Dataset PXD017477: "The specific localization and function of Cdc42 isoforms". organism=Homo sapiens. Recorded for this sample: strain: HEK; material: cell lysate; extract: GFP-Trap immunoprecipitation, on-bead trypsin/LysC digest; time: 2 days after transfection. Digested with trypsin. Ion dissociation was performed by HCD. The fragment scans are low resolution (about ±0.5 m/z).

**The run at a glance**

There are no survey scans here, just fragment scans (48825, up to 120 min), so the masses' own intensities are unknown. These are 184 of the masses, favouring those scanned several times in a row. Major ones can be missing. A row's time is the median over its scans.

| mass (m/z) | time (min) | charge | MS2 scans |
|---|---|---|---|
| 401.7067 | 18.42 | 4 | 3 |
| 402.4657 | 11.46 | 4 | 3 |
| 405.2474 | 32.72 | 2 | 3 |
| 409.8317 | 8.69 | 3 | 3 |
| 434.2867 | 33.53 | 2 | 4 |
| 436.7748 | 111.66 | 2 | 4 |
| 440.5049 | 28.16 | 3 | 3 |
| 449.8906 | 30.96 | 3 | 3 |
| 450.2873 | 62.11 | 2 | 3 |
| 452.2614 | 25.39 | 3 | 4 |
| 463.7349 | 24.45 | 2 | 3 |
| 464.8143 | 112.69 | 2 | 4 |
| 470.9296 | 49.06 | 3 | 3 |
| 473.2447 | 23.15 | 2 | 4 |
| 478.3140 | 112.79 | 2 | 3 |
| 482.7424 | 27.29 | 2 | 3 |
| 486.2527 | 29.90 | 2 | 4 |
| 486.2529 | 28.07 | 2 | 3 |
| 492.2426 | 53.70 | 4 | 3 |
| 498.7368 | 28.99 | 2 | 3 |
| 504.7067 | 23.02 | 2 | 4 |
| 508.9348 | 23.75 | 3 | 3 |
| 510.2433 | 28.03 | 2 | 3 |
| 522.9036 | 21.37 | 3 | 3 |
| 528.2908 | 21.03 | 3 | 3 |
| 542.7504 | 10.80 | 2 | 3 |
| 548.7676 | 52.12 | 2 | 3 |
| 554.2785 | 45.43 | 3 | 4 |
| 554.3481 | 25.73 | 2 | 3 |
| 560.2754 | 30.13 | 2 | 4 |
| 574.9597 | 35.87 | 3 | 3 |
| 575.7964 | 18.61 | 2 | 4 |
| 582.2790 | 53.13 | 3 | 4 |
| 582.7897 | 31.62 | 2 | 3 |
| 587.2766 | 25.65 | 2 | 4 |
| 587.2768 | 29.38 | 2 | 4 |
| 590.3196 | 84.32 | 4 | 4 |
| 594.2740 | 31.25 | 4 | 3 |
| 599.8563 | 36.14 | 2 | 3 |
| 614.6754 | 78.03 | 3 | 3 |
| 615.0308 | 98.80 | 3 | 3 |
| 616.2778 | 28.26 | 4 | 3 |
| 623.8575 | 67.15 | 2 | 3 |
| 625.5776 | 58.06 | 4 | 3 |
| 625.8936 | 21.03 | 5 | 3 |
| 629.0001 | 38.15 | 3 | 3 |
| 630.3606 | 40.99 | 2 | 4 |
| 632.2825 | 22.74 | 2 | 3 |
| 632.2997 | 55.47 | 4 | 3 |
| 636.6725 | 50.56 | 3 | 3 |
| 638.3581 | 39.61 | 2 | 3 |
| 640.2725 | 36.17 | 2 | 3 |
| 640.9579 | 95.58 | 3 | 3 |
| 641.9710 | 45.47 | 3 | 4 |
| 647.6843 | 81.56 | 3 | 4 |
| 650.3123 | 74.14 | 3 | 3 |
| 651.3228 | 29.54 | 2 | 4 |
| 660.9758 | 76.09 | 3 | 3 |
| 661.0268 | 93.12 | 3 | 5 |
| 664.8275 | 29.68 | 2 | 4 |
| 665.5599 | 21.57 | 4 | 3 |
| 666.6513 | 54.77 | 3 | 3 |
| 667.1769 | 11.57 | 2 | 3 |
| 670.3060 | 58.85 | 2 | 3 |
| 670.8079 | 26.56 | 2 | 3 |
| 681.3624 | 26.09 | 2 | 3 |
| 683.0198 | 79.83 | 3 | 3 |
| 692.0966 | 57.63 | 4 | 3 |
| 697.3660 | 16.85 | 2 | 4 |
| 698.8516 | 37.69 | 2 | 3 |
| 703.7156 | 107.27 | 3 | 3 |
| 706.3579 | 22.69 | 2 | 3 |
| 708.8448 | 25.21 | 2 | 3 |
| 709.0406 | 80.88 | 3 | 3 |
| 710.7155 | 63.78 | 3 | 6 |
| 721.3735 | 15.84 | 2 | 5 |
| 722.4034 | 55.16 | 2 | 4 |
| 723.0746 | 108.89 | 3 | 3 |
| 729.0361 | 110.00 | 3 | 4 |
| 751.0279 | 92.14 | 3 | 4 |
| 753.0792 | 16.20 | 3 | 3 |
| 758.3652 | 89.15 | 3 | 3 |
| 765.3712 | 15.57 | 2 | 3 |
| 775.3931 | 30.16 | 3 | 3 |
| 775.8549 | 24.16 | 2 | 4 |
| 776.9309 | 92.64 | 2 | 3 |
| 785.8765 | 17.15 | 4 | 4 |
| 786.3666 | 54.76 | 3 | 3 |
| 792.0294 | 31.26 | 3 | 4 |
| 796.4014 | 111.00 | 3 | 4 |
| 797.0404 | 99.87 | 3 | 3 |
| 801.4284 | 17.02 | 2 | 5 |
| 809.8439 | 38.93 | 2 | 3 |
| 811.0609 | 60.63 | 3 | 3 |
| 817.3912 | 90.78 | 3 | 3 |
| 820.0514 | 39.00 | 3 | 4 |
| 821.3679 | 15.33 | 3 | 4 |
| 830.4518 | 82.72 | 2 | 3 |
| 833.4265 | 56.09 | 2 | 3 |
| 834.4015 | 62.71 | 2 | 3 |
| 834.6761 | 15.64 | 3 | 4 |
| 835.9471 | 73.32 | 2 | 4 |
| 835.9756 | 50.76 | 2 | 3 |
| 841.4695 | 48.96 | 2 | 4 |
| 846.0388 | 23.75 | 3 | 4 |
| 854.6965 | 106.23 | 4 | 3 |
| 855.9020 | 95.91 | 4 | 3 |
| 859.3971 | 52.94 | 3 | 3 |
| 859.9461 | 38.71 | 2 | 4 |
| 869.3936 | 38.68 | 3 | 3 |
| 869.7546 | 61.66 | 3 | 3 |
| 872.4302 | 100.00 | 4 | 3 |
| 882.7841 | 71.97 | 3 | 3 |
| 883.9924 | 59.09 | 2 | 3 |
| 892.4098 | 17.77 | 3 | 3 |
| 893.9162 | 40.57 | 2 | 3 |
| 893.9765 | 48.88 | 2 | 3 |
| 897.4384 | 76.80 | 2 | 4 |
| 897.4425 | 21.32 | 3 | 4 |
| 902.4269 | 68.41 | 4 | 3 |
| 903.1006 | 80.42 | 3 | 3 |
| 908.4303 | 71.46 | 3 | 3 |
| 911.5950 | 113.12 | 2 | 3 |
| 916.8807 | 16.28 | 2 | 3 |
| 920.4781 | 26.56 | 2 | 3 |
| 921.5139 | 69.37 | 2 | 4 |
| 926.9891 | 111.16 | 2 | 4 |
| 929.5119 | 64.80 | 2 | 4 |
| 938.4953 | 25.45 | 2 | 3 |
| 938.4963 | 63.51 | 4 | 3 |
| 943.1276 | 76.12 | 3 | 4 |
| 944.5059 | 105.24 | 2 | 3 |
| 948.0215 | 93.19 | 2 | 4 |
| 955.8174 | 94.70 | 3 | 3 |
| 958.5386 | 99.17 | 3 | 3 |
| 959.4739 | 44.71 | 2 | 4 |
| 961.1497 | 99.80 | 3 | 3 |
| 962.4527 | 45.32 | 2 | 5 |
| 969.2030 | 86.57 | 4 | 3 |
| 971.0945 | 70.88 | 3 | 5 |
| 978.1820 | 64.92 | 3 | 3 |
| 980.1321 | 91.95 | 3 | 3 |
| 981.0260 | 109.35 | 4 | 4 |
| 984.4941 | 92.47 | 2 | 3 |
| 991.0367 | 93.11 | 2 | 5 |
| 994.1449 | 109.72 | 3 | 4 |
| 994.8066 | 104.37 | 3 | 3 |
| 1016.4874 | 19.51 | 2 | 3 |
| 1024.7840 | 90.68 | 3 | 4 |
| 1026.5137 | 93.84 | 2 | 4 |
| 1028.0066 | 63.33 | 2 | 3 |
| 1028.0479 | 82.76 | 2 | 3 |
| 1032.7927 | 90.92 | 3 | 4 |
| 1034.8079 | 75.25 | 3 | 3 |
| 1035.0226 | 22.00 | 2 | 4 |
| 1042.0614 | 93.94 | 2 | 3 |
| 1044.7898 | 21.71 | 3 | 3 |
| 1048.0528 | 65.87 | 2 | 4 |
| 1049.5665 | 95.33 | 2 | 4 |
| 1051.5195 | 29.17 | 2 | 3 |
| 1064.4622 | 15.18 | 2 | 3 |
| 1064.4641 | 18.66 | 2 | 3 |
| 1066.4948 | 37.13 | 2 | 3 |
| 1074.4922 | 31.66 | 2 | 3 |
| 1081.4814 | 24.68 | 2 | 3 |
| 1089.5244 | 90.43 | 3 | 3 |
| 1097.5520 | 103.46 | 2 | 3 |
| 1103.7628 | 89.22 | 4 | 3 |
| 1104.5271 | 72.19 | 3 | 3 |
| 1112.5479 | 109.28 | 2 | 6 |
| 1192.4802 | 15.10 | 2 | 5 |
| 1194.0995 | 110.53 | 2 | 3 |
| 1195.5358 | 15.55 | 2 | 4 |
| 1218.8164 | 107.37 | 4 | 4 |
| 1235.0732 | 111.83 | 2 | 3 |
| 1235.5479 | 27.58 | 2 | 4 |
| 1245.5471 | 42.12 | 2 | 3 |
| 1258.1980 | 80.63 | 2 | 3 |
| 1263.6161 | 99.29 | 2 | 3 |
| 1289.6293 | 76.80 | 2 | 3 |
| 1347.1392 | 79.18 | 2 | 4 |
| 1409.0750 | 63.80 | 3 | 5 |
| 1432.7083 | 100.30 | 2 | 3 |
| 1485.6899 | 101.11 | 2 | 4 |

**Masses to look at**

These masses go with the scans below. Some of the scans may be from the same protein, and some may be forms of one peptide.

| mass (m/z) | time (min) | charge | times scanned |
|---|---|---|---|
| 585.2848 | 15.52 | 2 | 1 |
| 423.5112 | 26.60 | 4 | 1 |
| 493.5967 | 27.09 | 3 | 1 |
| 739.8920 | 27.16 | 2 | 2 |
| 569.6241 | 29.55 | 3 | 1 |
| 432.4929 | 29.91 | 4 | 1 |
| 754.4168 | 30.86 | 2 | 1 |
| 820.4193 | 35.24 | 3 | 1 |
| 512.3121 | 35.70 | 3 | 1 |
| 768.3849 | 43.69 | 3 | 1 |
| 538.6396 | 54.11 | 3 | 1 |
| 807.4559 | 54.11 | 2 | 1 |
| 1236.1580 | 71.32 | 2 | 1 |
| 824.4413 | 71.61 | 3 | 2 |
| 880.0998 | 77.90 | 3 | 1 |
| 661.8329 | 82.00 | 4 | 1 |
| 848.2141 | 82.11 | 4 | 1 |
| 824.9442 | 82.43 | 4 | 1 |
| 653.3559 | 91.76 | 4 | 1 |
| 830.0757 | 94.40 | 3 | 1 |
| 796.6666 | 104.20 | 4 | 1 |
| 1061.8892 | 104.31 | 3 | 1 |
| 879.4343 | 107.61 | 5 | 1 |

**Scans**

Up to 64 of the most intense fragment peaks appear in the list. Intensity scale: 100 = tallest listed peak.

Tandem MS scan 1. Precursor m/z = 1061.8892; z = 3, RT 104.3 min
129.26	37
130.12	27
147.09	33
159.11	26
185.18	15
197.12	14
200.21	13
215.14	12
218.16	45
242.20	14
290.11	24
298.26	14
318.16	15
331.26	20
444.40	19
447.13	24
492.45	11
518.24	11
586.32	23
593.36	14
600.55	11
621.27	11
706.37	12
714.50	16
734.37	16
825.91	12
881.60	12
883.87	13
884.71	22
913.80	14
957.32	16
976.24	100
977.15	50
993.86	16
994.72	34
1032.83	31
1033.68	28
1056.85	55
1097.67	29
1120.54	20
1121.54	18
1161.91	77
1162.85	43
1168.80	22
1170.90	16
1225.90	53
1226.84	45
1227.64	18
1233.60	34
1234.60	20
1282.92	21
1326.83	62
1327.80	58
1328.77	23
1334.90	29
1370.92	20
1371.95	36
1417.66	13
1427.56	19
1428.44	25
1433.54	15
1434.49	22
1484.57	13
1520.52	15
Possible peptides:
1. WMEACLKEELPSPVELEESLRNGVLLAK (prob. 90%)
Protein: Ras GTPase-activating-like protein IQGAP3 (IQGAP3, Q86VI3)
What each peak is: 976.24 (y(18) 2+) | 1161.91 (y(21) 2+) | 1225.90 (y(22) 2+) | 218.16 (y(2)) | 1233.60 (b(10)) | 147.09 (y(1)) | 1032.83 (y(19) 2+) | 159.11 (immonium W) | 447.13 (b(3)) | 290.11 (a(2)) | 1328.77 (y(12)) | 1370.92 (b(24) 2+) | 1120.54 (b(9)) | 1234.60 (b(10) isotope) | 331.26 (y(3)) | 444.40 (y(4)) | 1427.56 (b(25) 2+) | 1121.54 (b(9) isotope) | 714.50 (y(7)) | 734.37 (b(6)) | 318.16 (b(2)) | 200.21 (y(2)-H2O) | 1417.66 (b(12)) | 600.55 (y(6) or y(11) 2+) | 518.24 (b(4)) | 621.27 (b(5)) | 492.45 (y(9) 2+)

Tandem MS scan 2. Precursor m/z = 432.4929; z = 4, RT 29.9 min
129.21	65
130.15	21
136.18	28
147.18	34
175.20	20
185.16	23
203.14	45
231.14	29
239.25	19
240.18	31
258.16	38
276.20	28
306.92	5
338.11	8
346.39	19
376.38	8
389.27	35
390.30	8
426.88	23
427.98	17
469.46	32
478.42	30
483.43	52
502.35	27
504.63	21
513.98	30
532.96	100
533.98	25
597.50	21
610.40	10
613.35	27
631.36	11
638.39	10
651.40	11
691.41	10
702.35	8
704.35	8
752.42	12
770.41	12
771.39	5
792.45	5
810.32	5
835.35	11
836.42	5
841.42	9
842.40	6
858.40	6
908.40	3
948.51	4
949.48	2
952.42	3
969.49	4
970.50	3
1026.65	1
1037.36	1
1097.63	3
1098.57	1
Possible peptides:
1. KQPSLHYTAAQLLEK (prob. 99%)
Protein: Ras GTPase-activating-like protein IQGAP3 (IQGAP3, Q86VI3)
What each peak is: 129.21 (b(2) 2+ or y(1)-H2O) | 258.16 (y(2)-H2O) | 389.27 (y(3)) | 147.18 (y(1)) | 469.46 (b(8)-H2O 2+) | 240.18 (b(2)-NH3) | 513.98 (b(9) 2+) | 478.42 (b(8) 2+) | 276.20 (y(2)) | 136.18 (immonium Y) | 502.35 (y(4)) | 613.35 (b(11) 2+ or y(5)-NH3) | 239.25 (b(2)-H2O) | 346.39 (b(6) 2+) | 691.41 (b(6)) | 390.30 (y(3) isotope) | 1097.63 (b(10)) | 1098.57 (b(10) isotope) | 1026.65 (b(9))

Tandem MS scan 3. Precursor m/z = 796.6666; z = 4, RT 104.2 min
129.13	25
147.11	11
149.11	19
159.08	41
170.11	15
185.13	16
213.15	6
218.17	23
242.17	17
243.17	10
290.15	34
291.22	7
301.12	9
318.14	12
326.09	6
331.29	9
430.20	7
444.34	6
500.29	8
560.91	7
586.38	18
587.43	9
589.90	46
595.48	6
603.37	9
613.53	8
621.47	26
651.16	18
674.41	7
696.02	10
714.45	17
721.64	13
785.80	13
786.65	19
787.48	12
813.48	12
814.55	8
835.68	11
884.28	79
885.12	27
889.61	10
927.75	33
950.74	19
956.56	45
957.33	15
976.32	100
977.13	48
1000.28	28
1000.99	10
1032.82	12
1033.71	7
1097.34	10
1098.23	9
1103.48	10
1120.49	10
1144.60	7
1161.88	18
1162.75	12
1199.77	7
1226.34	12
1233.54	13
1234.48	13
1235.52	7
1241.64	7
The same neutral mass as scan 1, in a different charge state and at about the same time. Recurring here: that scan's y(1), y(2), y(3), y(4), y(7), y(18) 2+, y(19) 2+ and y(21) 2+.
Possible peptides:
1. WMEACLKEELPSPVELEESLRNGVLLAK (prob. 90%)
Protein: Ras GTPase-activating-like protein IQGAP3 (IQGAP3, Q86VI3)
What each peak is: 976.32 (y(18) 2+) | 884.28 (y(16) 2+) | 589.90 (y(16) 3+) | 956.56 (y(26) 3+) | 159.08 (immonium W) | 290.15 (a(2)) | 927.75 (y(17) 2+) | 129.13 (y(1)-H2O) | 218.17 (y(2)) | 1161.88 (y(21) 2+) | 651.16 (y(18) 3+) | 714.45 (y(7)) | 721.64 (y(13) 2+) | 785.80 (y(14) 2+) | 1233.54 (b(10)) | 1032.82 (y(19) 2+) | 318.14 (b(2)) | 835.68 (y(15) 2+) | 147.11 (y(1)) | 1097.34 (y(20) 2+) | 1103.48 (b(9)-NH3) | 1120.49 (b(9)) | 889.61 (y(24) 3+) | 331.29 (y(3)) | 603.37 (b(5)-H2O) | 500.29 (b(4)-H2O) | 1199.77 (y(11)) | 560.91 (b(9) 2+) | 430.20 (b(3)-NH3) | 444.34 (y(4))

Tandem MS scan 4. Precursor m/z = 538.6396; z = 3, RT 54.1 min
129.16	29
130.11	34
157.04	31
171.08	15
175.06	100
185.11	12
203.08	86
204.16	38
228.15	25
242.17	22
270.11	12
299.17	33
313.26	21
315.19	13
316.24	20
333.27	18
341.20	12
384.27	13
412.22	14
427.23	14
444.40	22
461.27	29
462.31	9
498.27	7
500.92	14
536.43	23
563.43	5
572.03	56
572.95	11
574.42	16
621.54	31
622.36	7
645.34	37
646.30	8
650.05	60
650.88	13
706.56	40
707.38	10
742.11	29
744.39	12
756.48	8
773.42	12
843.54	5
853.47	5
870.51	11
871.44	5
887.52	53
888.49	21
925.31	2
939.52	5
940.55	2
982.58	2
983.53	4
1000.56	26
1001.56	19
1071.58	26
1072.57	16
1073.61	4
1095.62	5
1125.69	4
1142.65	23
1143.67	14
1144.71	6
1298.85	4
Possible peptides:
1. MALGVAAINQAIKEGK (prob. 99%)
Protein: Ras GTPase-activating-like protein IQGAP3 (IQGAP3, Q86VI3)
What each peak is: 175.06 (a(2)) | 203.08 (b(2)) | 650.05 (y(13) 2+) | 572.03 (y(11) 2+) | 887.52 (y(8)) | 706.56 (y(14) 2+) | 204.16 (y(2)) | 645.34 (y(6)) | 130.11 (y(1)-NH3) | 621.54 (y(12) 2+) | 129.16 (y(1)-H2O) | 742.11 (y(15) 2+) | 461.27 (y(4)) | 1000.56 (y(9)) | 1071.58 (y(10)) | 1142.65 (y(11)) | 536.43 (y(10) 2+) | 444.40 (y(8) 2+) | 888.49 (y(8) isotope) | 316.24 (b(3)) | 1001.56 (y(9) isotope) | 333.27 (y(3)) | 574.42 (y(5)) | 1072.57 (y(10) isotope) | 1143.67 (y(11) isotope) | 500.92 (y(9) 2+) | 412.22 (b(9)-H2O 2+) | 315.19 (y(3)-H2O) | 773.42 (y(7)) | 185.11 (b(2)-H2O) | 870.51 (y(8)-NH3) | 462.31 (y(4) isotope) | 646.30 (y(6) isotope) | 756.48 (y(7)-NH3) | 871.44 (y(8)-NH3 isotope) | 983.53 (y(9)-NH3) | 1298.85 (y(13)) | 982.58 (y(9)-H2O)

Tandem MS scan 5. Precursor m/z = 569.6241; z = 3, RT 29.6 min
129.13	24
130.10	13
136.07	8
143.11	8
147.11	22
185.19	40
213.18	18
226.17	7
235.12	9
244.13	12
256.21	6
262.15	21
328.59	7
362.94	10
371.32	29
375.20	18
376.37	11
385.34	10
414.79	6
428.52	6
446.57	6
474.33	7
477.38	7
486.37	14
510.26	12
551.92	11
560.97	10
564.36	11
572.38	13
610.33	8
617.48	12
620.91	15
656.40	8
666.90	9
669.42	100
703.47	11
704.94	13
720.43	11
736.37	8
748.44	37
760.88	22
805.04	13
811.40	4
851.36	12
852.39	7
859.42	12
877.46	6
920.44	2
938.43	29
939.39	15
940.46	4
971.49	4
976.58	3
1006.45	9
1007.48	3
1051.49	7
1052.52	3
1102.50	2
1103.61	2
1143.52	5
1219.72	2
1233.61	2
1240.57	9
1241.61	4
Possible peptides:
1. RNKEQLSDMMVLDK (prob. 99%)
Protein: Ras GTPase-activating-like protein IQGAP3 (IQGAP3, Q86VI3)
What each peak is: 371.32 (a(3)) | 938.43 (y(8)) | 129.13 (a(1) or y(1)-H2O) | 147.11 (y(1)) | 262.15 (y(2)) | 375.20 (y(3)) | 939.39 (y(8) isotope) | 486.37 (b(8) 2+) | 617.48 (b(10) 2+) | 244.13 (y(2)-H2O) | 510.26 (b(4)-H2O) | 851.36 (y(7)) | 551.92 (b(9) 2+) | 385.34 (b(6) 2+) | 666.90 (b(11) 2+) | 656.40 (b(5)) | 136.07 (b(2) 2+) | 736.37 (y(6)) | 474.33 (y(4)) | 477.38 (b(8)-H2O 2+) | 1051.49 (y(9)) | 328.59 (b(5) 2+) | 852.39 (y(7) isotope) | 971.49 (b(8)) | 1052.52 (y(9) isotope) | 920.44 (y(8)-H2O) | 1102.50 (b(9)) | 1103.61 (b(9) isotope) | 1233.61 (b(10))

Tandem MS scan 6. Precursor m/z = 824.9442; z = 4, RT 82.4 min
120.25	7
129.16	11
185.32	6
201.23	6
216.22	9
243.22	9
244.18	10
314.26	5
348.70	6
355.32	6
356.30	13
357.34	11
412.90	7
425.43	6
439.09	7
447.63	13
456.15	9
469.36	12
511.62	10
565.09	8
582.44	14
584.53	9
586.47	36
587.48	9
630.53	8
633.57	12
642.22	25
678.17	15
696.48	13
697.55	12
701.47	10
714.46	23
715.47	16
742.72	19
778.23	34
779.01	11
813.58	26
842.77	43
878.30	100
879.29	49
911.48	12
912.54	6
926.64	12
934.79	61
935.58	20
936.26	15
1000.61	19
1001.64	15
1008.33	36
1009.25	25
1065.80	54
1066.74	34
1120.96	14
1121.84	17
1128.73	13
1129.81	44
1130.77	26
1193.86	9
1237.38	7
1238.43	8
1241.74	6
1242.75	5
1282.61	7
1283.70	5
Possible peptides:
1. FAHLLNQSQQDFLAEAELLKLQEEVVRK (prob. 99%)
Protein: Ras GTPase-activating-like protein IQGAP3 (IQGAP3, Q86VI3)
What each peak is: 878.30 (y(15) 2+) | 934.79 (y(16) 2+) | 1065.80 (y(18) 2+) | 1129.81 (y(19) 2+) | 842.77 (y(14) 2+) | 1008.33 (y(17) 2+) | 778.23 (y(13) 2+) | 742.72 (y(12) 2+) | 1000.61 (y(8)) | 678.17 (y(11) 2+) | 582.44 (b(5)) | 356.30 (b(3)) | 696.48 (b(6)) | 1128.73 (y(9)) | 469.36 (b(4)) | 911.48 (b(8)) | 129.16 (y(1)-H2O) | 456.15 (b(8) 2+) | 584.53 (b(10) 2+) | 1193.86 (y(20) 2+) | 630.53 (y(5)) | 565.09 (y(9) 2+) | 1237.38 (y(21) 2+) | 412.90 (b(7) 2+) | 1282.61 (b(11)) | 912.54 (b(8) isotope) | 201.23 (b(2)-H2O) | 1241.74 (y(10)) | 348.70 (b(6) 2+) | 1242.75 (y(10) isotope) | 1283.70 (b(11) isotope)

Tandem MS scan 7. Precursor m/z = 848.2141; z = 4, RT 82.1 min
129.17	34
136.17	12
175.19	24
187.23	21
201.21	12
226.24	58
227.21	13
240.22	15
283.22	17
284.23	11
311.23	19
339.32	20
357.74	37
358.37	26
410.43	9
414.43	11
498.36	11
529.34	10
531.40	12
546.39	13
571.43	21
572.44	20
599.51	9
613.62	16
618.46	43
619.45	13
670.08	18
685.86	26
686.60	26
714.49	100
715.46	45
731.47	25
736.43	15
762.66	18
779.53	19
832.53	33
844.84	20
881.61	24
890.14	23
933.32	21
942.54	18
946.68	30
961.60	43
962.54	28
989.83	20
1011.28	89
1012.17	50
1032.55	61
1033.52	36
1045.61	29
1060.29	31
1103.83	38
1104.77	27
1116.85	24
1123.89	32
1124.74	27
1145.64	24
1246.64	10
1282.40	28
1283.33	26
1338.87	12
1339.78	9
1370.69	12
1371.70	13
Possible peptides:
1. KQPSLHYTAAQLLEKGVLVEIEDLPASHFR (prob. 90%)
Protein: Ras GTPase-activating-like protein IQGAP3 (IQGAP3, Q86VI3)
What each peak is: 714.49 (y(6)) | 715.46 (y(6) isotope) | 1103.83 (b(20) 2+) | 357.74 (y(6) 2+) | 129.17 (b(2) 2+) | 1045.61 (y(28) 3+) | 1282.40 (b(23) 2+) | 175.19 (y(1)) | 933.32 (b(17) 2+) | 989.83 (b(18) 2+) | 942.54 (y(8)) | 670.08 (b(12) 2+) | 613.62 (b(11) 2+) | 736.43 (b(20) 3+) | 240.22 (b(2)-NH3) | 546.39 (y(4)) | 1338.87 (b(24) 2+ or b(12)) | 136.17 (immonium Y) | 414.43 (y(7) 2+) | 529.34 (y(4)-NH3)

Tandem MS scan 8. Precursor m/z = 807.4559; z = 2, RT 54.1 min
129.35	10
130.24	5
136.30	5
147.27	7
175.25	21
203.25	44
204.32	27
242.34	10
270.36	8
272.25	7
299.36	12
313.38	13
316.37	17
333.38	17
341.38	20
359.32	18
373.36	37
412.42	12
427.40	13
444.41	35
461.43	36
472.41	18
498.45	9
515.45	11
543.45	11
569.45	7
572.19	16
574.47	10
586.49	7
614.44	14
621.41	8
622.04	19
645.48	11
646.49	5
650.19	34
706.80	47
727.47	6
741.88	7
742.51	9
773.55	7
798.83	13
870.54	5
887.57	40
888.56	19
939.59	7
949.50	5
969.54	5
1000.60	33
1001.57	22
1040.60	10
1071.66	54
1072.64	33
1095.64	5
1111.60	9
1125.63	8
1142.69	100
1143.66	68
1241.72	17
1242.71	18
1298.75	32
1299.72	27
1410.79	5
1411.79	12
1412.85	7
Same neutral mass as scan 4, in a different charge state and at about the same time. Shared peaks include scan 4's y(9), y(10), y(11), y(11) 2+, y(12) 2+, y(13), y(13) 2+ and y(14) 2+.
Possible peptides:
1. MALGVAAINQAIKEGK (prob. 99%)
Protein: Ras GTPase-activating-like protein IQGAP3 (IQGAP3, Q86VI3)
What each peak is: 1142.69 (y(11)) | 1143.66 (y(11) isotope) | 1071.66 (y(10)) | 706.80 (y(14) 2+) | 203.25 (b(2)) | 887.57 (y(8)) | 373.36 (b(4)) | 461.43 (y(4)) | 444.41 (y(8) 2+ or a(5)) | 650.19 (y(13) 2+) | 1000.60 (y(9)) | 1072.64 (y(10) isotope) | 1298.75 (y(13)) | 1299.72 (y(13) isotope) | 1001.57 (y(9) isotope) | 175.25 (a(2)) | 888.56 (y(8) isotope) | 472.41 (b(5)) | 1241.72 (y(12)) | 333.38 (y(3)) | 316.37 (b(3)) | 572.19 (y(11) 2+) | 614.44 (b(7)) | 798.83 (p-H2O 2+) | 1411.79 (y(14)) | 645.48 (y(6)) | 543.45 (b(6)) | 515.45 (a(6)) | 129.35 (y(1)-H2O) | 1040.60 (b(11)) | 574.47 (y(5)) | 621.41 (y(12) 2+) | 586.49 (a(7)) | 773.55 (y(7)) | 1412.85 (y(14) isotope) | 147.27 (y(1)) | 727.47 (b(8)) | 969.54 (b(10)) | 870.54 (y(8)-NH3) | 646.49 (y(6) isotope) | 1410.79 (b(14))

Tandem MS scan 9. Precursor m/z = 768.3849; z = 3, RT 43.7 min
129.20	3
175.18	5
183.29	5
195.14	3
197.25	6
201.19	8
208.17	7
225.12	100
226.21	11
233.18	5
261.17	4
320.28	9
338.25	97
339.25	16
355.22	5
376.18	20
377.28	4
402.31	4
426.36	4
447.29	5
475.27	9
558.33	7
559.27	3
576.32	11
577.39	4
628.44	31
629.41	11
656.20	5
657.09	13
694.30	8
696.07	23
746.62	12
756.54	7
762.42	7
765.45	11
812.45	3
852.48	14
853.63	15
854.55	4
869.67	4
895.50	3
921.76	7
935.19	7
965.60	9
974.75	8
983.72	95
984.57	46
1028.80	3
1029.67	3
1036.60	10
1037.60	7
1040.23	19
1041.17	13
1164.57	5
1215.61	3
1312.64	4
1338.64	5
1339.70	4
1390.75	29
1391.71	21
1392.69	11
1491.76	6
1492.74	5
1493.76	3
Possible peptides:
1. SHLPYDVTPEQALSHPEVQR (prob. 99%)
Protein: Ras GTPase-activating-like protein IQGAP3 (IQGAP3, Q86VI3)
What each peak is: 225.12 (b(2)) | 338.25 (b(3)) | 983.72 (y(17) 2+) | 628.44 (y(5)) | 1390.75 (y(12)) | 696.07 (y(12) 2+) | 1391.71 (y(12) isotope) | 1040.23 (y(18) 2+) | 853.63 (y(15) 2+) | 852.48 (y(7)) | 746.62 (y(13) 2+) | 765.45 (y(6)) | 629.41 (y(5) isotope) | 1036.60 (y(9)) | 965.60 (y(8)) | 320.28 (b(3)-H2O) | 1037.60 (y(9) isotope) | 935.19 (y(16) 2+) | 1491.76 (y(13)) | 197.25 (a(2)) | 1492.74 (y(13) isotope) | 1338.64 (b(12)) | 1164.57 (y(10)) | 175.18 (y(1)) | 1339.70 (b(12) isotope) | 402.31 (y(3)) | 812.45 (b(7)) | 895.50 (b(8)-H2O)

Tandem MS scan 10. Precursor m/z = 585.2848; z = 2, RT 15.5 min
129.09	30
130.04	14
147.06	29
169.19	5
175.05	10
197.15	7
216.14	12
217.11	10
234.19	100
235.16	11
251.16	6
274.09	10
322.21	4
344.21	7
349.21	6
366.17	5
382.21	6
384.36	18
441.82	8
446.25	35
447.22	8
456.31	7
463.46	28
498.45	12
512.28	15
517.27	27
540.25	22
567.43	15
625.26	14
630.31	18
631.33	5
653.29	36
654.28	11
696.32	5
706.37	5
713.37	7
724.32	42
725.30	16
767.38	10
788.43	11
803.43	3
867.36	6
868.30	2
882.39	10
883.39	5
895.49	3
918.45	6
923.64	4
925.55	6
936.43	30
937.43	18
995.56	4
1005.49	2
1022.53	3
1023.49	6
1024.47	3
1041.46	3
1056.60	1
Possible peptides:
1. ACLDHLAPDSK (prob. 90%)
Protein: Ras GTPase-activating-like protein IQGAP3 (IQGAP3, Q86VI3)
What each peak is: 234.19 (y(2)) | 724.32 (b(7)) | 653.29 (b(6)) | 446.25 (y(4)) | 129.09 (y(1)-H2O) | 936.43 (b(9)) | 147.06 (y(1) or a(2)) | 517.27 (y(5)) | 540.25 (b(5)) | 937.43 (b(9) isotope) | 630.31 (y(6)) | 384.36 (y(7) 2+) | 725.30 (b(7) isotope) | 512.28 (b(10) 2+ or a(5)) | 625.26 (a(6)) | 216.14 (y(2)-H2O) | 498.45 (y(9) 2+) | 654.28 (b(6) isotope) | 767.38 (y(7)) | 882.39 (y(8)) | 175.05 (b(2)) | 447.22 (y(4) isotope) | 441.82 (y(8) 2+) | 918.45 (b(9)-H2O) | 1023.49 (b(10)) | 349.21 (y(3)) | 706.37 (b(7)-H2O) | 631.33 (y(6) isotope) | 696.32 (a(7)) | 883.39 (y(8) isotope) | 995.56 (y(9)) | 803.43 (b(8)-H2O) | 1024.47 (b(10) isotope) | 1005.49 (b(10)-H2O)

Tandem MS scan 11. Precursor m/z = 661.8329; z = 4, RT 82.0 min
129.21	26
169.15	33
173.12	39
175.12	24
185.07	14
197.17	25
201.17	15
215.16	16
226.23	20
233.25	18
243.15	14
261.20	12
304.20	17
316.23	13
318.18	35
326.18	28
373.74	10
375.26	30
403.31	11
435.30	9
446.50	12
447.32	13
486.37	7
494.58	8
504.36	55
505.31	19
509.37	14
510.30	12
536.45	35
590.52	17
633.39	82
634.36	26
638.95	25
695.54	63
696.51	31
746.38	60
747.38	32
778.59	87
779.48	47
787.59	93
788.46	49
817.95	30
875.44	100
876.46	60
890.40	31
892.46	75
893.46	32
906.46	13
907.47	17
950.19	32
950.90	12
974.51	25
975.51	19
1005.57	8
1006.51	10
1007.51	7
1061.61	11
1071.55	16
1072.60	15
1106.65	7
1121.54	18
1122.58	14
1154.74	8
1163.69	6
Possible peptides:
1. RWMEACLKEELPSPVELEESLR (prob. 90%)
Protein: Ras GTPase-activating-like protein IQGAP3 (IQGAP3, Q86VI3)
What each peak is: 875.44 (y(7)) | 787.59 (b(13) 2+) | 778.59 (b(13)-H2O 2+) | 633.39 (y(5)) | 695.54 (b(11) 2+) | 746.38 (y(6)) | 876.46 (y(7) isotope) | 504.36 (y(4)) | 536.45 (y(9) 2+) | 747.38 (y(6) isotope) | 950.19 (b(16) 2+) | 890.40 (b(7)) | 375.26 (y(3)) | 326.18 (b(2)-NH3) | 634.36 (y(5) isotope) | 129.21 (a(1)) | 974.51 (y(8)) | 638.95 (b(10) 2+) | 175.12 (y(1)) | 975.51 (y(8) isotope) | 505.31 (y(4) isotope) | 1071.55 (y(9)) | 1006.51 (b(17) 2+) | 373.74 (y(6) 2+) | 486.37 (y(4)-H2O)

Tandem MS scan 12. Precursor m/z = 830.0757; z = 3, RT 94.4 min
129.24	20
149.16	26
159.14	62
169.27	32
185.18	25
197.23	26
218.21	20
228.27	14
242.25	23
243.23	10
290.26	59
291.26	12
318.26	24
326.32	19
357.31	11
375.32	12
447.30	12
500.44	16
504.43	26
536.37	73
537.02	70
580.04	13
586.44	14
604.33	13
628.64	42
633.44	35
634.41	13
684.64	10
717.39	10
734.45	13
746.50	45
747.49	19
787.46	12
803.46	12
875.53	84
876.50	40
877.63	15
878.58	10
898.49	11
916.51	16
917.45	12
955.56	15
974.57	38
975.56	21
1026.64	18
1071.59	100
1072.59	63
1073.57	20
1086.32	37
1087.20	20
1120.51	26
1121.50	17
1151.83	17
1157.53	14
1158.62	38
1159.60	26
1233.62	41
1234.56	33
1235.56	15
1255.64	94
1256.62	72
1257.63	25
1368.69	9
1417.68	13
Against scan 11, this peptide measures about 156.10 Da lighter. The peaks in common include scan 11's y(3), y(4), y(5), y(6), y(7), y(8), y(9) and y(9) 2+. Moved by the same mass: scan 11's b(7) to 734.45 (b(6) here).
Possible peptides:
1. WMEACLKEELPSPVELEESLR (prob. 90%)
Protein: Ras GTPase-activating-like protein IQGAP3 (IQGAP3, Q86VI3)
What each peak is: 1071.59 (y(9)) | 1255.64 (y(11)) | 875.53 (y(7)) | 536.37 (y(9) 2+) | 1256.62 (y(11) isotope) | 1072.59 (y(9) isotope) | 159.14 (immonium W) | 290.26 (a(2)) | 746.50 (y(6)) | 628.64 (y(11) 2+) | 1233.62 (b(10)) | 876.50 (y(7) isotope) | 1158.62 (y(10)) | 974.57 (y(8)) | 1086.32 (y(19) 2+) | 633.44 (y(5)) | 1234.56 (b(10) isotope) | 1120.51 (b(9)) | 1159.60 (y(10) isotope) | 504.43 (y(4)) | 318.26 (b(2)) | 975.56 (y(8) isotope) | 747.49 (y(6) isotope) | 1151.83 (y(20) 2+) | 1121.50 (b(9) isotope) | 1157.53 (b(20) 2+) | 734.45 (b(6)) | 580.04 (y(10) 2+) | 634.41 (y(5) isotope) | 1417.68 (b(12)) | 447.30 (b(3)) | 375.32 (y(3)) | 357.31 (y(3)-H2O) | 1368.69 (y(12))

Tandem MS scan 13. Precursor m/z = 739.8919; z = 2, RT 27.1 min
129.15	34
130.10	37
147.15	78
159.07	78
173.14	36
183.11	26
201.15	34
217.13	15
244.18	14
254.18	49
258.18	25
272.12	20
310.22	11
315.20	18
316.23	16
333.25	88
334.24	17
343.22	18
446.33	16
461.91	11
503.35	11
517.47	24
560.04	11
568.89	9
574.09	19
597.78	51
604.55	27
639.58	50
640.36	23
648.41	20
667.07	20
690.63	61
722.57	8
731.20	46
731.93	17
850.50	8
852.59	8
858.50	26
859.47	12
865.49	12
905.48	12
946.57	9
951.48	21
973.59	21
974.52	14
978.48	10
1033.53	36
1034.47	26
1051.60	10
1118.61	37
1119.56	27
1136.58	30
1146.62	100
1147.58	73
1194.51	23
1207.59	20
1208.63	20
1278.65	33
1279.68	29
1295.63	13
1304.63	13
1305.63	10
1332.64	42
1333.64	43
Possible peptides:
1. VTAAYDRQQLWK (prob. 99%)
Protein: Ras GTPase-activating-like protein IQGAP3 (IQGAP3, Q86VI3)
What each peak is: 1146.62 (b(10)) | 333.25 (y(2)) | 147.15 (y(1)) | 159.07 (immonium W) | 1147.58 (b(10) isotope) | 690.63 (y(11) 2+) | 254.18 (b(3)-H2O) | 731.20 (p-H2O 2+) | 1333.64 (b(11) isotope) | 1332.64 (b(11)) | 130.10 (y(1)-NH3) | 173.14 (a(2)) | 1033.53 (b(9)) | 129.15 (y(1)-H2O) | 201.15 (b(2)) | 1278.65 (y(10)) | 1136.58 (y(8)) | 1279.68 (y(10) isotope) | 604.55 (y(9) 2+) | 183.11 (b(2)-H2O) | 858.50 (y(6)) | 1034.47 (b(9) isotope) | 517.47 (b(9) 2+) | 973.59 (y(7)) | 1207.59 (y(9)) | 667.07 (b(11) 2+) | 272.12 (b(3)) | 343.22 (b(4)) | 315.20 (a(4) or y(2)-H2O) | 446.33 (y(3)) | 974.52 (y(7) isotope) | 244.18 (a(3)) | 905.48 (b(8)) | 859.47 (y(6) isotope) | 568.89 (y(8) 2+)

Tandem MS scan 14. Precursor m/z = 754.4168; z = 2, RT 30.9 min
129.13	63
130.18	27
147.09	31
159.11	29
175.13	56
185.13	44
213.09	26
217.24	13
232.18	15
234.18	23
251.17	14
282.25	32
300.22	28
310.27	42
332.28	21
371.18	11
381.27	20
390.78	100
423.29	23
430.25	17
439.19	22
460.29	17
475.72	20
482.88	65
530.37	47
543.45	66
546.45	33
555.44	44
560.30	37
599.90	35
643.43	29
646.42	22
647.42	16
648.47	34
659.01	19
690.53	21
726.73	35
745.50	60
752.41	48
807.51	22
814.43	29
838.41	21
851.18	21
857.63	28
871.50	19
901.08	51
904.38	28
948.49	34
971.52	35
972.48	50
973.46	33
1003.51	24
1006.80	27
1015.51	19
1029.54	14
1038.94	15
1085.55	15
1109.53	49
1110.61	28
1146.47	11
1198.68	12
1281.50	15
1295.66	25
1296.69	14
Possible peptides:
1. VLSVHTDPVHLYK (prob. 99%)
Protein: Ras GTPase-activating-like protein IQGAP3 (IQGAP3, Q86VI3)
What each peak is: 543.45 (b(10) 2+) | 129.13 (y(1)-H2O) | 745.50 (p-H2O 2+) | 972.48 (y(8)) | 1109.53 (y(9)) | 752.41 (b(7)) | 185.13 (a(2)) | 555.44 (y(9) 2+) | 310.27 (y(2)) | 560.30 (y(4)) | 599.90 (b(11) 2+) | 948.49 (b(9)) | 648.47 (y(11) 2+) | 973.46 (y(8) isotope) | 282.25 (b(3)-H2O) | 147.09 (y(1)) | 300.22 (b(3)) | 1110.61 (y(9) isotope) | 213.09 (b(2)) | 1295.66 (y(11)) | 423.29 (y(3)) | 381.27 (b(4)-H2O) | 871.50 (y(7)) | 1085.55 (b(10)) | 1296.69 (y(11) isotope) | 1198.68 (b(11)) | 371.18 (a(4))

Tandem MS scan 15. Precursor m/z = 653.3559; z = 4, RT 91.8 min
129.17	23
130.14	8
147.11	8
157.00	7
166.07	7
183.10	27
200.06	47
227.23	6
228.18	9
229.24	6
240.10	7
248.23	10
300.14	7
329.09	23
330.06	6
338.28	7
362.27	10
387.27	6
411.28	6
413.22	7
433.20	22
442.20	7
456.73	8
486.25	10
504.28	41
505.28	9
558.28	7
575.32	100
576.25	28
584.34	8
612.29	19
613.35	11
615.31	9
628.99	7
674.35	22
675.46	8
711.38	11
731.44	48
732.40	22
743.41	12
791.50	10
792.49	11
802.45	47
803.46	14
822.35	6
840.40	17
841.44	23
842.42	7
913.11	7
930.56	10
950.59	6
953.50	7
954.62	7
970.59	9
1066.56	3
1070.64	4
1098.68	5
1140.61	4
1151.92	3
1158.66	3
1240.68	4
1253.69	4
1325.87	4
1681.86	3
Possible peptides:
1. AQELGLVELLEKEEVQAGVAAANTK (prob. 99%)
Protein: Ras GTPase-activating-like protein IQGAP3 (IQGAP3, Q86VI3)
What each peak is: 575.32 (y(6)) | 731.44 (y(8)) | 802.45 (y(9)) | 200.06 (b(2)) | 504.28 (y(5)) | 576.25 (y(6) isotope) | 183.10 (b(2)-NH3) | 841.44 (b(15) 2+ or y(24)-H2O 3+) | 129.17 (y(1)-H2O) | 329.09 (b(3)) | 732.40 (y(8) isotope) | 433.20 (y(4)) | 674.35 (y(7)) | 612.29 (b(6)) | 840.40 (b(8)) | 803.46 (y(9) isotope) | 711.38 (b(7)) | 362.27 (y(3)) | 791.50 (b(14) 2+) | 486.25 (y(5)-H2O) | 930.56 (y(10)) | 248.23 (y(2)) | 505.28 (y(5) isotope) | 675.46 (y(7) isotope) | 584.34 (a(6)) | 147.11 (y(1)) | 953.50 (b(9)) | 442.20 (b(4)) | 558.28 (y(6)-NH3) | 950.59 (y(18) 2+) | 822.35 (b(8)-H2O) | 1140.61 (y(12)-H2O) | 1158.66 (y(12)) | 1066.56 (b(10))

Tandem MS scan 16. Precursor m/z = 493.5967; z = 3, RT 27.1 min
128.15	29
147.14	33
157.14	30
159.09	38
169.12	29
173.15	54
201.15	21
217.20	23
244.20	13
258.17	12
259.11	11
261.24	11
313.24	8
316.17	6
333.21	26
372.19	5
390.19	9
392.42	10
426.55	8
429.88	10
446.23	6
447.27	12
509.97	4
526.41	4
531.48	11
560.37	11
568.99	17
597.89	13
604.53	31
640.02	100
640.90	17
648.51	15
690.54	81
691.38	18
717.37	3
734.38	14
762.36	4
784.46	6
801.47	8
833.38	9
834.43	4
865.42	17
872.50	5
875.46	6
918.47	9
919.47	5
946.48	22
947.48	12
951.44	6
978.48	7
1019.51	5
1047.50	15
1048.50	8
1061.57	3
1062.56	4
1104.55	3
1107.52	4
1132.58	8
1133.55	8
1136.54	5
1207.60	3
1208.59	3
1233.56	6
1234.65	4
Same neutral mass as scan 13, in a different charge state and at about the same time. Recurring here: that scan's y(1), y(2), y(3), y(8), y(8) 2+, y(9), y(9) 2+ and y(11) 2+.
Possible peptides:
1. VTAAYDRQQLWK (prob. 99%)
Protein: Ras GTPase-activating-like protein IQGAP3 (IQGAP3, Q86VI3)
What each peak is: 640.02 (y(10) 2+) | 690.54 (y(11) 2+) | 173.15 (a(2)) | 159.09 (immonium W) | 147.14 (y(1)) | 604.53 (y(9) 2+) | 333.21 (y(2)) | 201.15 (b(2)) | 568.99 (y(8) 2+) | 244.20 (a(3)) | 429.88 (y(6) 2+) | 316.17 (y(2)-NH3) | 446.23 (y(3)) | 1136.54 (y(8)) | 1207.60 (y(9))

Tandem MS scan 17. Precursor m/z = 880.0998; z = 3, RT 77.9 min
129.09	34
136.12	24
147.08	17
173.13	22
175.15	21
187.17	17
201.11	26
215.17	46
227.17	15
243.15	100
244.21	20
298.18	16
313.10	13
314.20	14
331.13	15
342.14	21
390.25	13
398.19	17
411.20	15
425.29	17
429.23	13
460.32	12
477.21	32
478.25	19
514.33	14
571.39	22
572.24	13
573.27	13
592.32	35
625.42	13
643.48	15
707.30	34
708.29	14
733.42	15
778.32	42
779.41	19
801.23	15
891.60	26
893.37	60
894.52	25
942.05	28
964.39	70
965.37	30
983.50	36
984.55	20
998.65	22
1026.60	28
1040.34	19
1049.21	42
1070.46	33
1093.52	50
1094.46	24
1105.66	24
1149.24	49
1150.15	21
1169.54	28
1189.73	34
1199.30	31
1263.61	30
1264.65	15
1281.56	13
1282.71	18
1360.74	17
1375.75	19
Possible peptides:
1. LEVSLTLTNKFEGLEADADDSNTR (prob. 99%)
Protein: Ras GTPase-activating-like protein IQGAP3 (IQGAP3, Q86VI3)
What each peak is: 243.15 (b(2)) | 964.39 (y(9)) | 893.37 (y(8)) | 1093.52 (y(10)) | 1149.24 (y(21) 2+) | 215.17 (a(2)) | 1049.21 (y(19) 2+) | 778.32 (y(7)) | 592.32 (y(5)) | 1189.73 (y(22)-H2O 2+) | 707.30 (y(6)) | 477.21 (y(4)) | 965.37 (y(9) isotope) | 942.05 (y(17) 2+) | 891.60 (y(16) 2+) | 894.52 (y(8) isotope) | 1105.66 (y(20) 2+) | 1094.46 (y(10) isotope) | 998.65 (y(18) 2+) | 342.14 (b(3)) | 175.15 (y(1)) | 779.41 (y(7) isotope) | 1375.75 (b(12)) | 643.48 (b(6)) | 411.20 (b(4)-H2O) | 314.20 (a(3)) | 514.33 (a(5)) | 708.29 (y(6) isotope) | 625.42 (b(6)-H2O) | 429.23 (b(4)) | 390.25 (y(3)) | 460.32 (y(4)-NH3)

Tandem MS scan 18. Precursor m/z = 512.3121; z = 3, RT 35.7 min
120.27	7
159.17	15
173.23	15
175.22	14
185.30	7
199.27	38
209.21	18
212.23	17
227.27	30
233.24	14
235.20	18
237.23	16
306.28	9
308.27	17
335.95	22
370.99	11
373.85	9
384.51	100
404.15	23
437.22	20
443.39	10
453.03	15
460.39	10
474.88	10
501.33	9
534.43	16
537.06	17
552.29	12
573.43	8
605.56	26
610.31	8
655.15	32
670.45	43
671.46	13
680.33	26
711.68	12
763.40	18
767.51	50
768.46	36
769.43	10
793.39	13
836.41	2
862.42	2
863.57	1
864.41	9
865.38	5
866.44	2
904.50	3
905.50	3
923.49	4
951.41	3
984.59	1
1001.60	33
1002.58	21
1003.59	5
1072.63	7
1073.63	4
Possible peptides:
1. ILVHAPHPPLSVVR (prob. 99%)
Protein: Ras GTPase-activating-like protein IQGAP3 (IQGAP3, Q86VI3)
What each peak is: 384.51 (y(7) 2+) | 767.51 (y(7)) | 670.45 (y(6)) | 199.27 (a(2)) | 1001.60 (y(9)) | 655.15 (y(12) 2+) | 227.27 (b(2)) | 605.56 (y(11) 2+) | 404.15 (y(11) 3+) | 335.95 (y(6) 2+) | 1002.58 (y(9) isotope) | 437.22 (y(12) 3+) | 209.21 (b(2)-H2O) | 308.27 (b(3)-H2O) | 537.06 (y(10) 2+) | 534.43 (b(5)) | 453.03 (y(8) 2+) | 175.22 (y(1)) | 671.46 (y(6) isotope) | 711.68 (y(13) 2+) | 460.39 (y(4)) | 474.88 (y(13) 3+) | 501.33 (y(9) 2+) | 573.43 (y(5)) | 1072.63 (y(10)) | 1073.63 (y(10) isotope) | 904.50 (y(8))

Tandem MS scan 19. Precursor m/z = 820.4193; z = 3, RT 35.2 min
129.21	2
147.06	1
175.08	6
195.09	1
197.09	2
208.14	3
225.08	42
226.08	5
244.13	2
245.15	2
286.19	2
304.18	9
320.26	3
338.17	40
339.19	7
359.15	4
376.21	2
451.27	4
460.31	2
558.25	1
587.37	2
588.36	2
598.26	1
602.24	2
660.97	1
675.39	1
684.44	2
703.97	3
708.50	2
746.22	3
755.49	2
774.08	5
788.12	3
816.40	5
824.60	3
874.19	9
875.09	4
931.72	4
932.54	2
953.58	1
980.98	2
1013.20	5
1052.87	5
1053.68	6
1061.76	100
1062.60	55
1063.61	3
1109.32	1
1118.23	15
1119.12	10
Against scan 9, this peptide measures about 156.10 Da heavier. The peaks in common include that scan's b(2), b(3) and y(1). Moved by the same mass, divided by the ion's charge: that scan's y(12) 2+ to 774.08 (y(13) 2+ here), y(13) 2+ to 824.60 (y(14) 2+ here), y(15) 2+ to 931.72 (y(16) 2+ here), y(16) 2+ to 1013.20 (y(17) 2+ here), y(17) 2+ to 1061.76 (y(18) 2+ here).
Possible peptides:
1. SHLPYDVTPEQALSHPEVQRR (prob. 99%)
Protein: Ras GTPase-activating-like protein IQGAP3 (IQGAP3, Q86VI3)
What each peak is: 1061.76 (y(18) 2+) | 225.08 (b(2)) | 338.17 (b(3)) | 1118.23 (y(19) 2+) | 874.19 (y(15) 2+) | 175.08 (y(1)) | 1013.20 (y(17) 2+) | 774.08 (y(13) 2+) | 931.72 (y(16) 2+) | 320.26 (b(3)-H2O) | 824.60 (y(14) 2+)

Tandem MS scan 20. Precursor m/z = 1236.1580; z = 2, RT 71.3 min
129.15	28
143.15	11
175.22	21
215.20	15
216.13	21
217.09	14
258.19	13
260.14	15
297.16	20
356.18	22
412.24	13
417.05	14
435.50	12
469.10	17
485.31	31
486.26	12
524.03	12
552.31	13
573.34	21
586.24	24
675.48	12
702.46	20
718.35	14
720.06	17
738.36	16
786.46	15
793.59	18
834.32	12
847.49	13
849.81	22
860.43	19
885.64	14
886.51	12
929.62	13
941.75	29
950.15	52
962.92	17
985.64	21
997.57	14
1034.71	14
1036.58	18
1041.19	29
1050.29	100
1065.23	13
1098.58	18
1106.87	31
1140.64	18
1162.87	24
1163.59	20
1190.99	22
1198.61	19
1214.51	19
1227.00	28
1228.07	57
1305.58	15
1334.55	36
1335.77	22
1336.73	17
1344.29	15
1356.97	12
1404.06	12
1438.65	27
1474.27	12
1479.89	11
Possible peptides:
1. RFAHLLNQSQQDFLAEAELLK (prob. 99%)
Protein: Ras GTPase-activating-like protein IQGAP3 (IQGAP3, Q86VI3)
What each peak is: 1050.29 (b(18) 2+) | 1228.07 (p-NH3 2+) | 950.15 (b(16) 2+) | 1106.87 (b(19) 2+) | 485.31 (y(4)-NH3) | 1227.00 (p-H2O 2+) | 129.15 (a(1) or y(1)-H2O) | 1438.65 (b(12)) | 356.18 (y(3)-NH3) | 985.64 (b(17) 2+) | 573.34 (y(5)) | 702.46 (y(6)) | 793.59 (b(13) 2+) | 738.36 (b(6)) | 1305.58 (b(11)-H2O) | 260.14 (y(2)) | 885.64 (b(15) 2+) | 486.26 (y(4)-NH3 isotope) | 834.32 (b(7)-H2O)

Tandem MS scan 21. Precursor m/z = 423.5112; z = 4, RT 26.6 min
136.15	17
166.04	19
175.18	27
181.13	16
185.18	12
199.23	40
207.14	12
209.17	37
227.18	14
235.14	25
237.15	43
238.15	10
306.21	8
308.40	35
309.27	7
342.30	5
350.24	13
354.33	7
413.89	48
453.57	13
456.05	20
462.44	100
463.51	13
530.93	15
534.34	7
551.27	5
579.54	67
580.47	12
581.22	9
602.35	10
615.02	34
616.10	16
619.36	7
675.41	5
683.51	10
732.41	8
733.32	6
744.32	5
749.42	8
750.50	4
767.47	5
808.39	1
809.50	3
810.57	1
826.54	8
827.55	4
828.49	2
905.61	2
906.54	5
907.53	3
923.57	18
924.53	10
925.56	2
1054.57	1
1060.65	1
Relative to scan 18, the neutral mass is about 156.10 Da heavier. The peaks in common include scan 18's b(2), b(5) and y(1). Shifted by that mass, divided by the ion's charge: that scan's y(6) to 826.54 (y(7) here), y(6) 2+ to 413.89 (y(7) 2+ here), y(7) to 923.57 (y(8) here), y(7) 2+ to 462.44 (y(8) 2+ here), y(8) to 1060.65 (y(9) here).
Possible peptides:
1. ILVHAPHPPLSVVRR (prob. 99%)
Protein: Ras GTPase-activating-like protein IQGAP3 (IQGAP3, Q86VI3)
What each peak is: 462.44 (y(8) 2+) | 579.54 (y(10) 2+) | 413.89 (y(7) 2+) | 199.23 (a(2)) | 209.17 (b(2)-H2O) | 615.02 (y(11) 2+) | 175.18 (y(1)) | 456.05 (y(12) 3+) | 166.04 (y(2) 2+) | 923.57 (y(8)) | 530.93 (y(9) 2+) | 227.18 (b(2)) | 683.51 (y(12) 2+) | 924.53 (y(8) isotope) | 826.54 (y(7)) | 354.33 (y(9) 3+) | 534.34 (b(5)) | 906.54 (y(8)-NH3) | 827.55 (y(7) isotope) | 809.50 (y(7)-NH3) | 907.53 (y(8)-NH3 isotope) | 905.61 (y(8)-H2O) | 810.57 (y(7)-NH3 isotope) | 1060.65 (y(9))

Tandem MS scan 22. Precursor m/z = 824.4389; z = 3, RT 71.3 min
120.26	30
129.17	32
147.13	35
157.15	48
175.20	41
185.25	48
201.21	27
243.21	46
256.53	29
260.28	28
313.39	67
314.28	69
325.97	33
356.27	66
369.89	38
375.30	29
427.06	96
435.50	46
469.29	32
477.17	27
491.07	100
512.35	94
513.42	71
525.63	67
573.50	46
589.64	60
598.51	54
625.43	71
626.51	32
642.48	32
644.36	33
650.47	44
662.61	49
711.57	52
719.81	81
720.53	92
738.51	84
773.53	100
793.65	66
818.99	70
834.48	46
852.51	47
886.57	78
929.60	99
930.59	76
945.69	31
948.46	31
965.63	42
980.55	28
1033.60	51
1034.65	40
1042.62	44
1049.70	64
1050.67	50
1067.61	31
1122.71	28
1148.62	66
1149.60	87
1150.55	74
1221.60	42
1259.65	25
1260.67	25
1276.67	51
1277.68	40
The same neutral mass as scan 20, at another charge and at about the same time. The peaks in common include scan 20's b(6), b(13) 2+, y(2) and y(5).
Possible peptides:
1. RFAHLLNQSQQDFLAEAELLK (prob. 99%)
Protein: Ras GTPase-activating-like protein IQGAP3 (IQGAP3, Q86VI3)
What each peak is: 773.53 (y(7)) | 491.07 (b(8) 2+) | 512.35 (b(4)) | 738.51 (b(6)) | 719.81 (b(12) 2+) | 886.57 (y(8)) | 625.43 (b(5)) | 313.39 (b(5) 2+) | 793.65 (b(13) 2+) | 1148.62 (y(10)) | 598.51 (b(10) 2+) | 1276.67 (y(11)) | 1033.60 (y(9)) | 662.61 (b(11) 2+) | 852.51 (b(7)) | 573.50 (y(5)) | 1277.68 (y(11) isotope) | 1034.65 (y(9) isotope) | 369.89 (b(6) 2+) | 147.13 (y(1)) | 129.17 (a(1) or y(1)-H2O) | 626.51 (b(5) isotope) | 1067.61 (b(9)) | 120.26 (immonium F) | 256.53 (b(4) 2+) | 375.30 (b(3)) | 980.55 (b(8) or y(17) 2+) | 260.28 (y(2)) | 1259.65 (y(11)-NH3)

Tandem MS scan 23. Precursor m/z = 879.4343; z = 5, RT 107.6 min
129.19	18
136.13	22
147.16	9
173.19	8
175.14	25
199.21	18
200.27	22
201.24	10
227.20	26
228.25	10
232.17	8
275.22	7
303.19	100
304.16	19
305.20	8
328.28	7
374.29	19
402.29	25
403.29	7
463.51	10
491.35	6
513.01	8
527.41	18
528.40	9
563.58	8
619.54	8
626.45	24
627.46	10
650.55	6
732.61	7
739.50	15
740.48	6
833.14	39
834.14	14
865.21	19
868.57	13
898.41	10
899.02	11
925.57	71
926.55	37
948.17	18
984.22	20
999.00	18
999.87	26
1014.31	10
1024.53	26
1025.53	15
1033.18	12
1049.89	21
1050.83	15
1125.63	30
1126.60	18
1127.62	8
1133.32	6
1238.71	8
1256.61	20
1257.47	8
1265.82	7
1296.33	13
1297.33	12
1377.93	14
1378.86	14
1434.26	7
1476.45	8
Possible peptides:
1. ACQVPEPEERFAVDEYSDMVAVAKPMVYITVGELVNTHR (prob. 90%)
Protein: Ras GTPase-activating-like protein IQGAP3 (IQGAP3, Q86VI3)
What each peak is: 303.19 (b(3)) | 925.57 (y(8)) | 926.55 (y(8) isotope) | 1125.63 (y(10)) | 1024.53 (y(9)) | 402.29 (b(4)) | 175.14 (b(2) or y(1)) | 626.45 (y(5)) | 136.13 (immonium Y) | 1049.89 (y(19) 2+) | 374.29 (a(4)) | 865.21 (y(15) 2+) | 1126.60 (y(10) isotope) | 527.41 (y(4)) | 739.50 (y(6)) | 1025.53 (y(9) isotope) | 868.57 (y(7)) | 1014.31 (y(18) 2+) | 463.51 (y(8) 2+) | 627.46 (y(5) isotope) | 147.16 (a(2)) | 563.58 (y(10) 2+) | 513.01 (y(9) 2+) | 1238.71 (y(11)) | 1265.82 (y(23) 2+) | 275.22 (a(3)) | 403.29 (b(4) isotope) | 740.48 (y(6) isotope)

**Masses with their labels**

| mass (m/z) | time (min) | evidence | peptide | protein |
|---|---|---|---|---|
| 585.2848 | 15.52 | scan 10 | ACLDHLAPDSK | IQGAP3 |
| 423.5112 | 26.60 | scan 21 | ILVHAPHPPLSVVRR | IQGAP3 |
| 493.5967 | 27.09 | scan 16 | VTAAYDRQQLWK | IQGAP3 |
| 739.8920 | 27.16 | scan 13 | VTAAYDRQQLWK | IQGAP3 |
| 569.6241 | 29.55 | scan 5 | RNKEQLSDMMVLDK | IQGAP3 |
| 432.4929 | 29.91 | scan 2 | KQPSLHYTAAQLLEK | IQGAP3 |
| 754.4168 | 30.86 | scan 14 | VLSVHTDPVHLYK | IQGAP3 |
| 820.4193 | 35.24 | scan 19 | SHLPYDVTPEQALSHPEVQRR | IQGAP3 |
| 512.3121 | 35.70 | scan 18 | ILVHAPHPPLSVVR | IQGAP3 |
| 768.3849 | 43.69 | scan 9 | SHLPYDVTPEQALSHPEVQR | IQGAP3 |
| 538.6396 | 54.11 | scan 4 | MALGVAAINQAIKEGK | IQGAP3 |
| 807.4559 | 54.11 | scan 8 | MALGVAAINQAIKEGK | IQGAP3 |
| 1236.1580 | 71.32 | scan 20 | RFAHLLNQSQQDFLAEAELLK | IQGAP3 |
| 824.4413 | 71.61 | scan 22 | RFAHLLNQSQQDFLAEAELLK | IQGAP3 |
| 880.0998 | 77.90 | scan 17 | LEVSLTLTNKFEGLEADADDSNTR | IQGAP3 |
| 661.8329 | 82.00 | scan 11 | RWMEACLKEELPSPVELEESLR | IQGAP3 |
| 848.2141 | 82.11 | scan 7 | KQPSLHYTAAQLLEKGVLVEIEDLPASHFR | IQGAP3 |
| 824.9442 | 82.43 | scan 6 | FAHLLNQSQQDFLAEAELLKLQEEVVRK | IQGAP3 |
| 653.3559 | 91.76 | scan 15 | AQELGLVELLEKEEVQAGVAAANTK | IQGAP3 |
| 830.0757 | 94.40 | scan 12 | WMEACLKEELPSPVELEESLR | IQGAP3 |
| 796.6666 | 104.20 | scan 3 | WMEACLKEELPSPVELEESLRNGVLLAK | IQGAP3 |
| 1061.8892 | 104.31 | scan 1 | WMEACLKEELPSPVELEESLRNGVLLAK | IQGAP3 |
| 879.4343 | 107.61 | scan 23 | ACQVPEPEERFAVDEYSDMVAVAKPMVYITVGELVNTHR | IQGAP3 |

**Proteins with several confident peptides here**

- Scans 1, 2, 3, 4, 5, 6, 7, 8, 9, 10, 11, 12, 13, 14, 15, 16, 17, 18, 19, 20, 21, 22 and 23: 19 peptides of Ras GTPase-activating-like protein IQGAP3 (IQGAP3, Q86VI3). These scans cover residues 42-70, 346-370, 609-624, 717-728, 842-884, 925-938, 1068-1080, 1094-1114, 1253-1291, 1340-1363, 1514-1524 and 1531-1560 of its 1631 residues.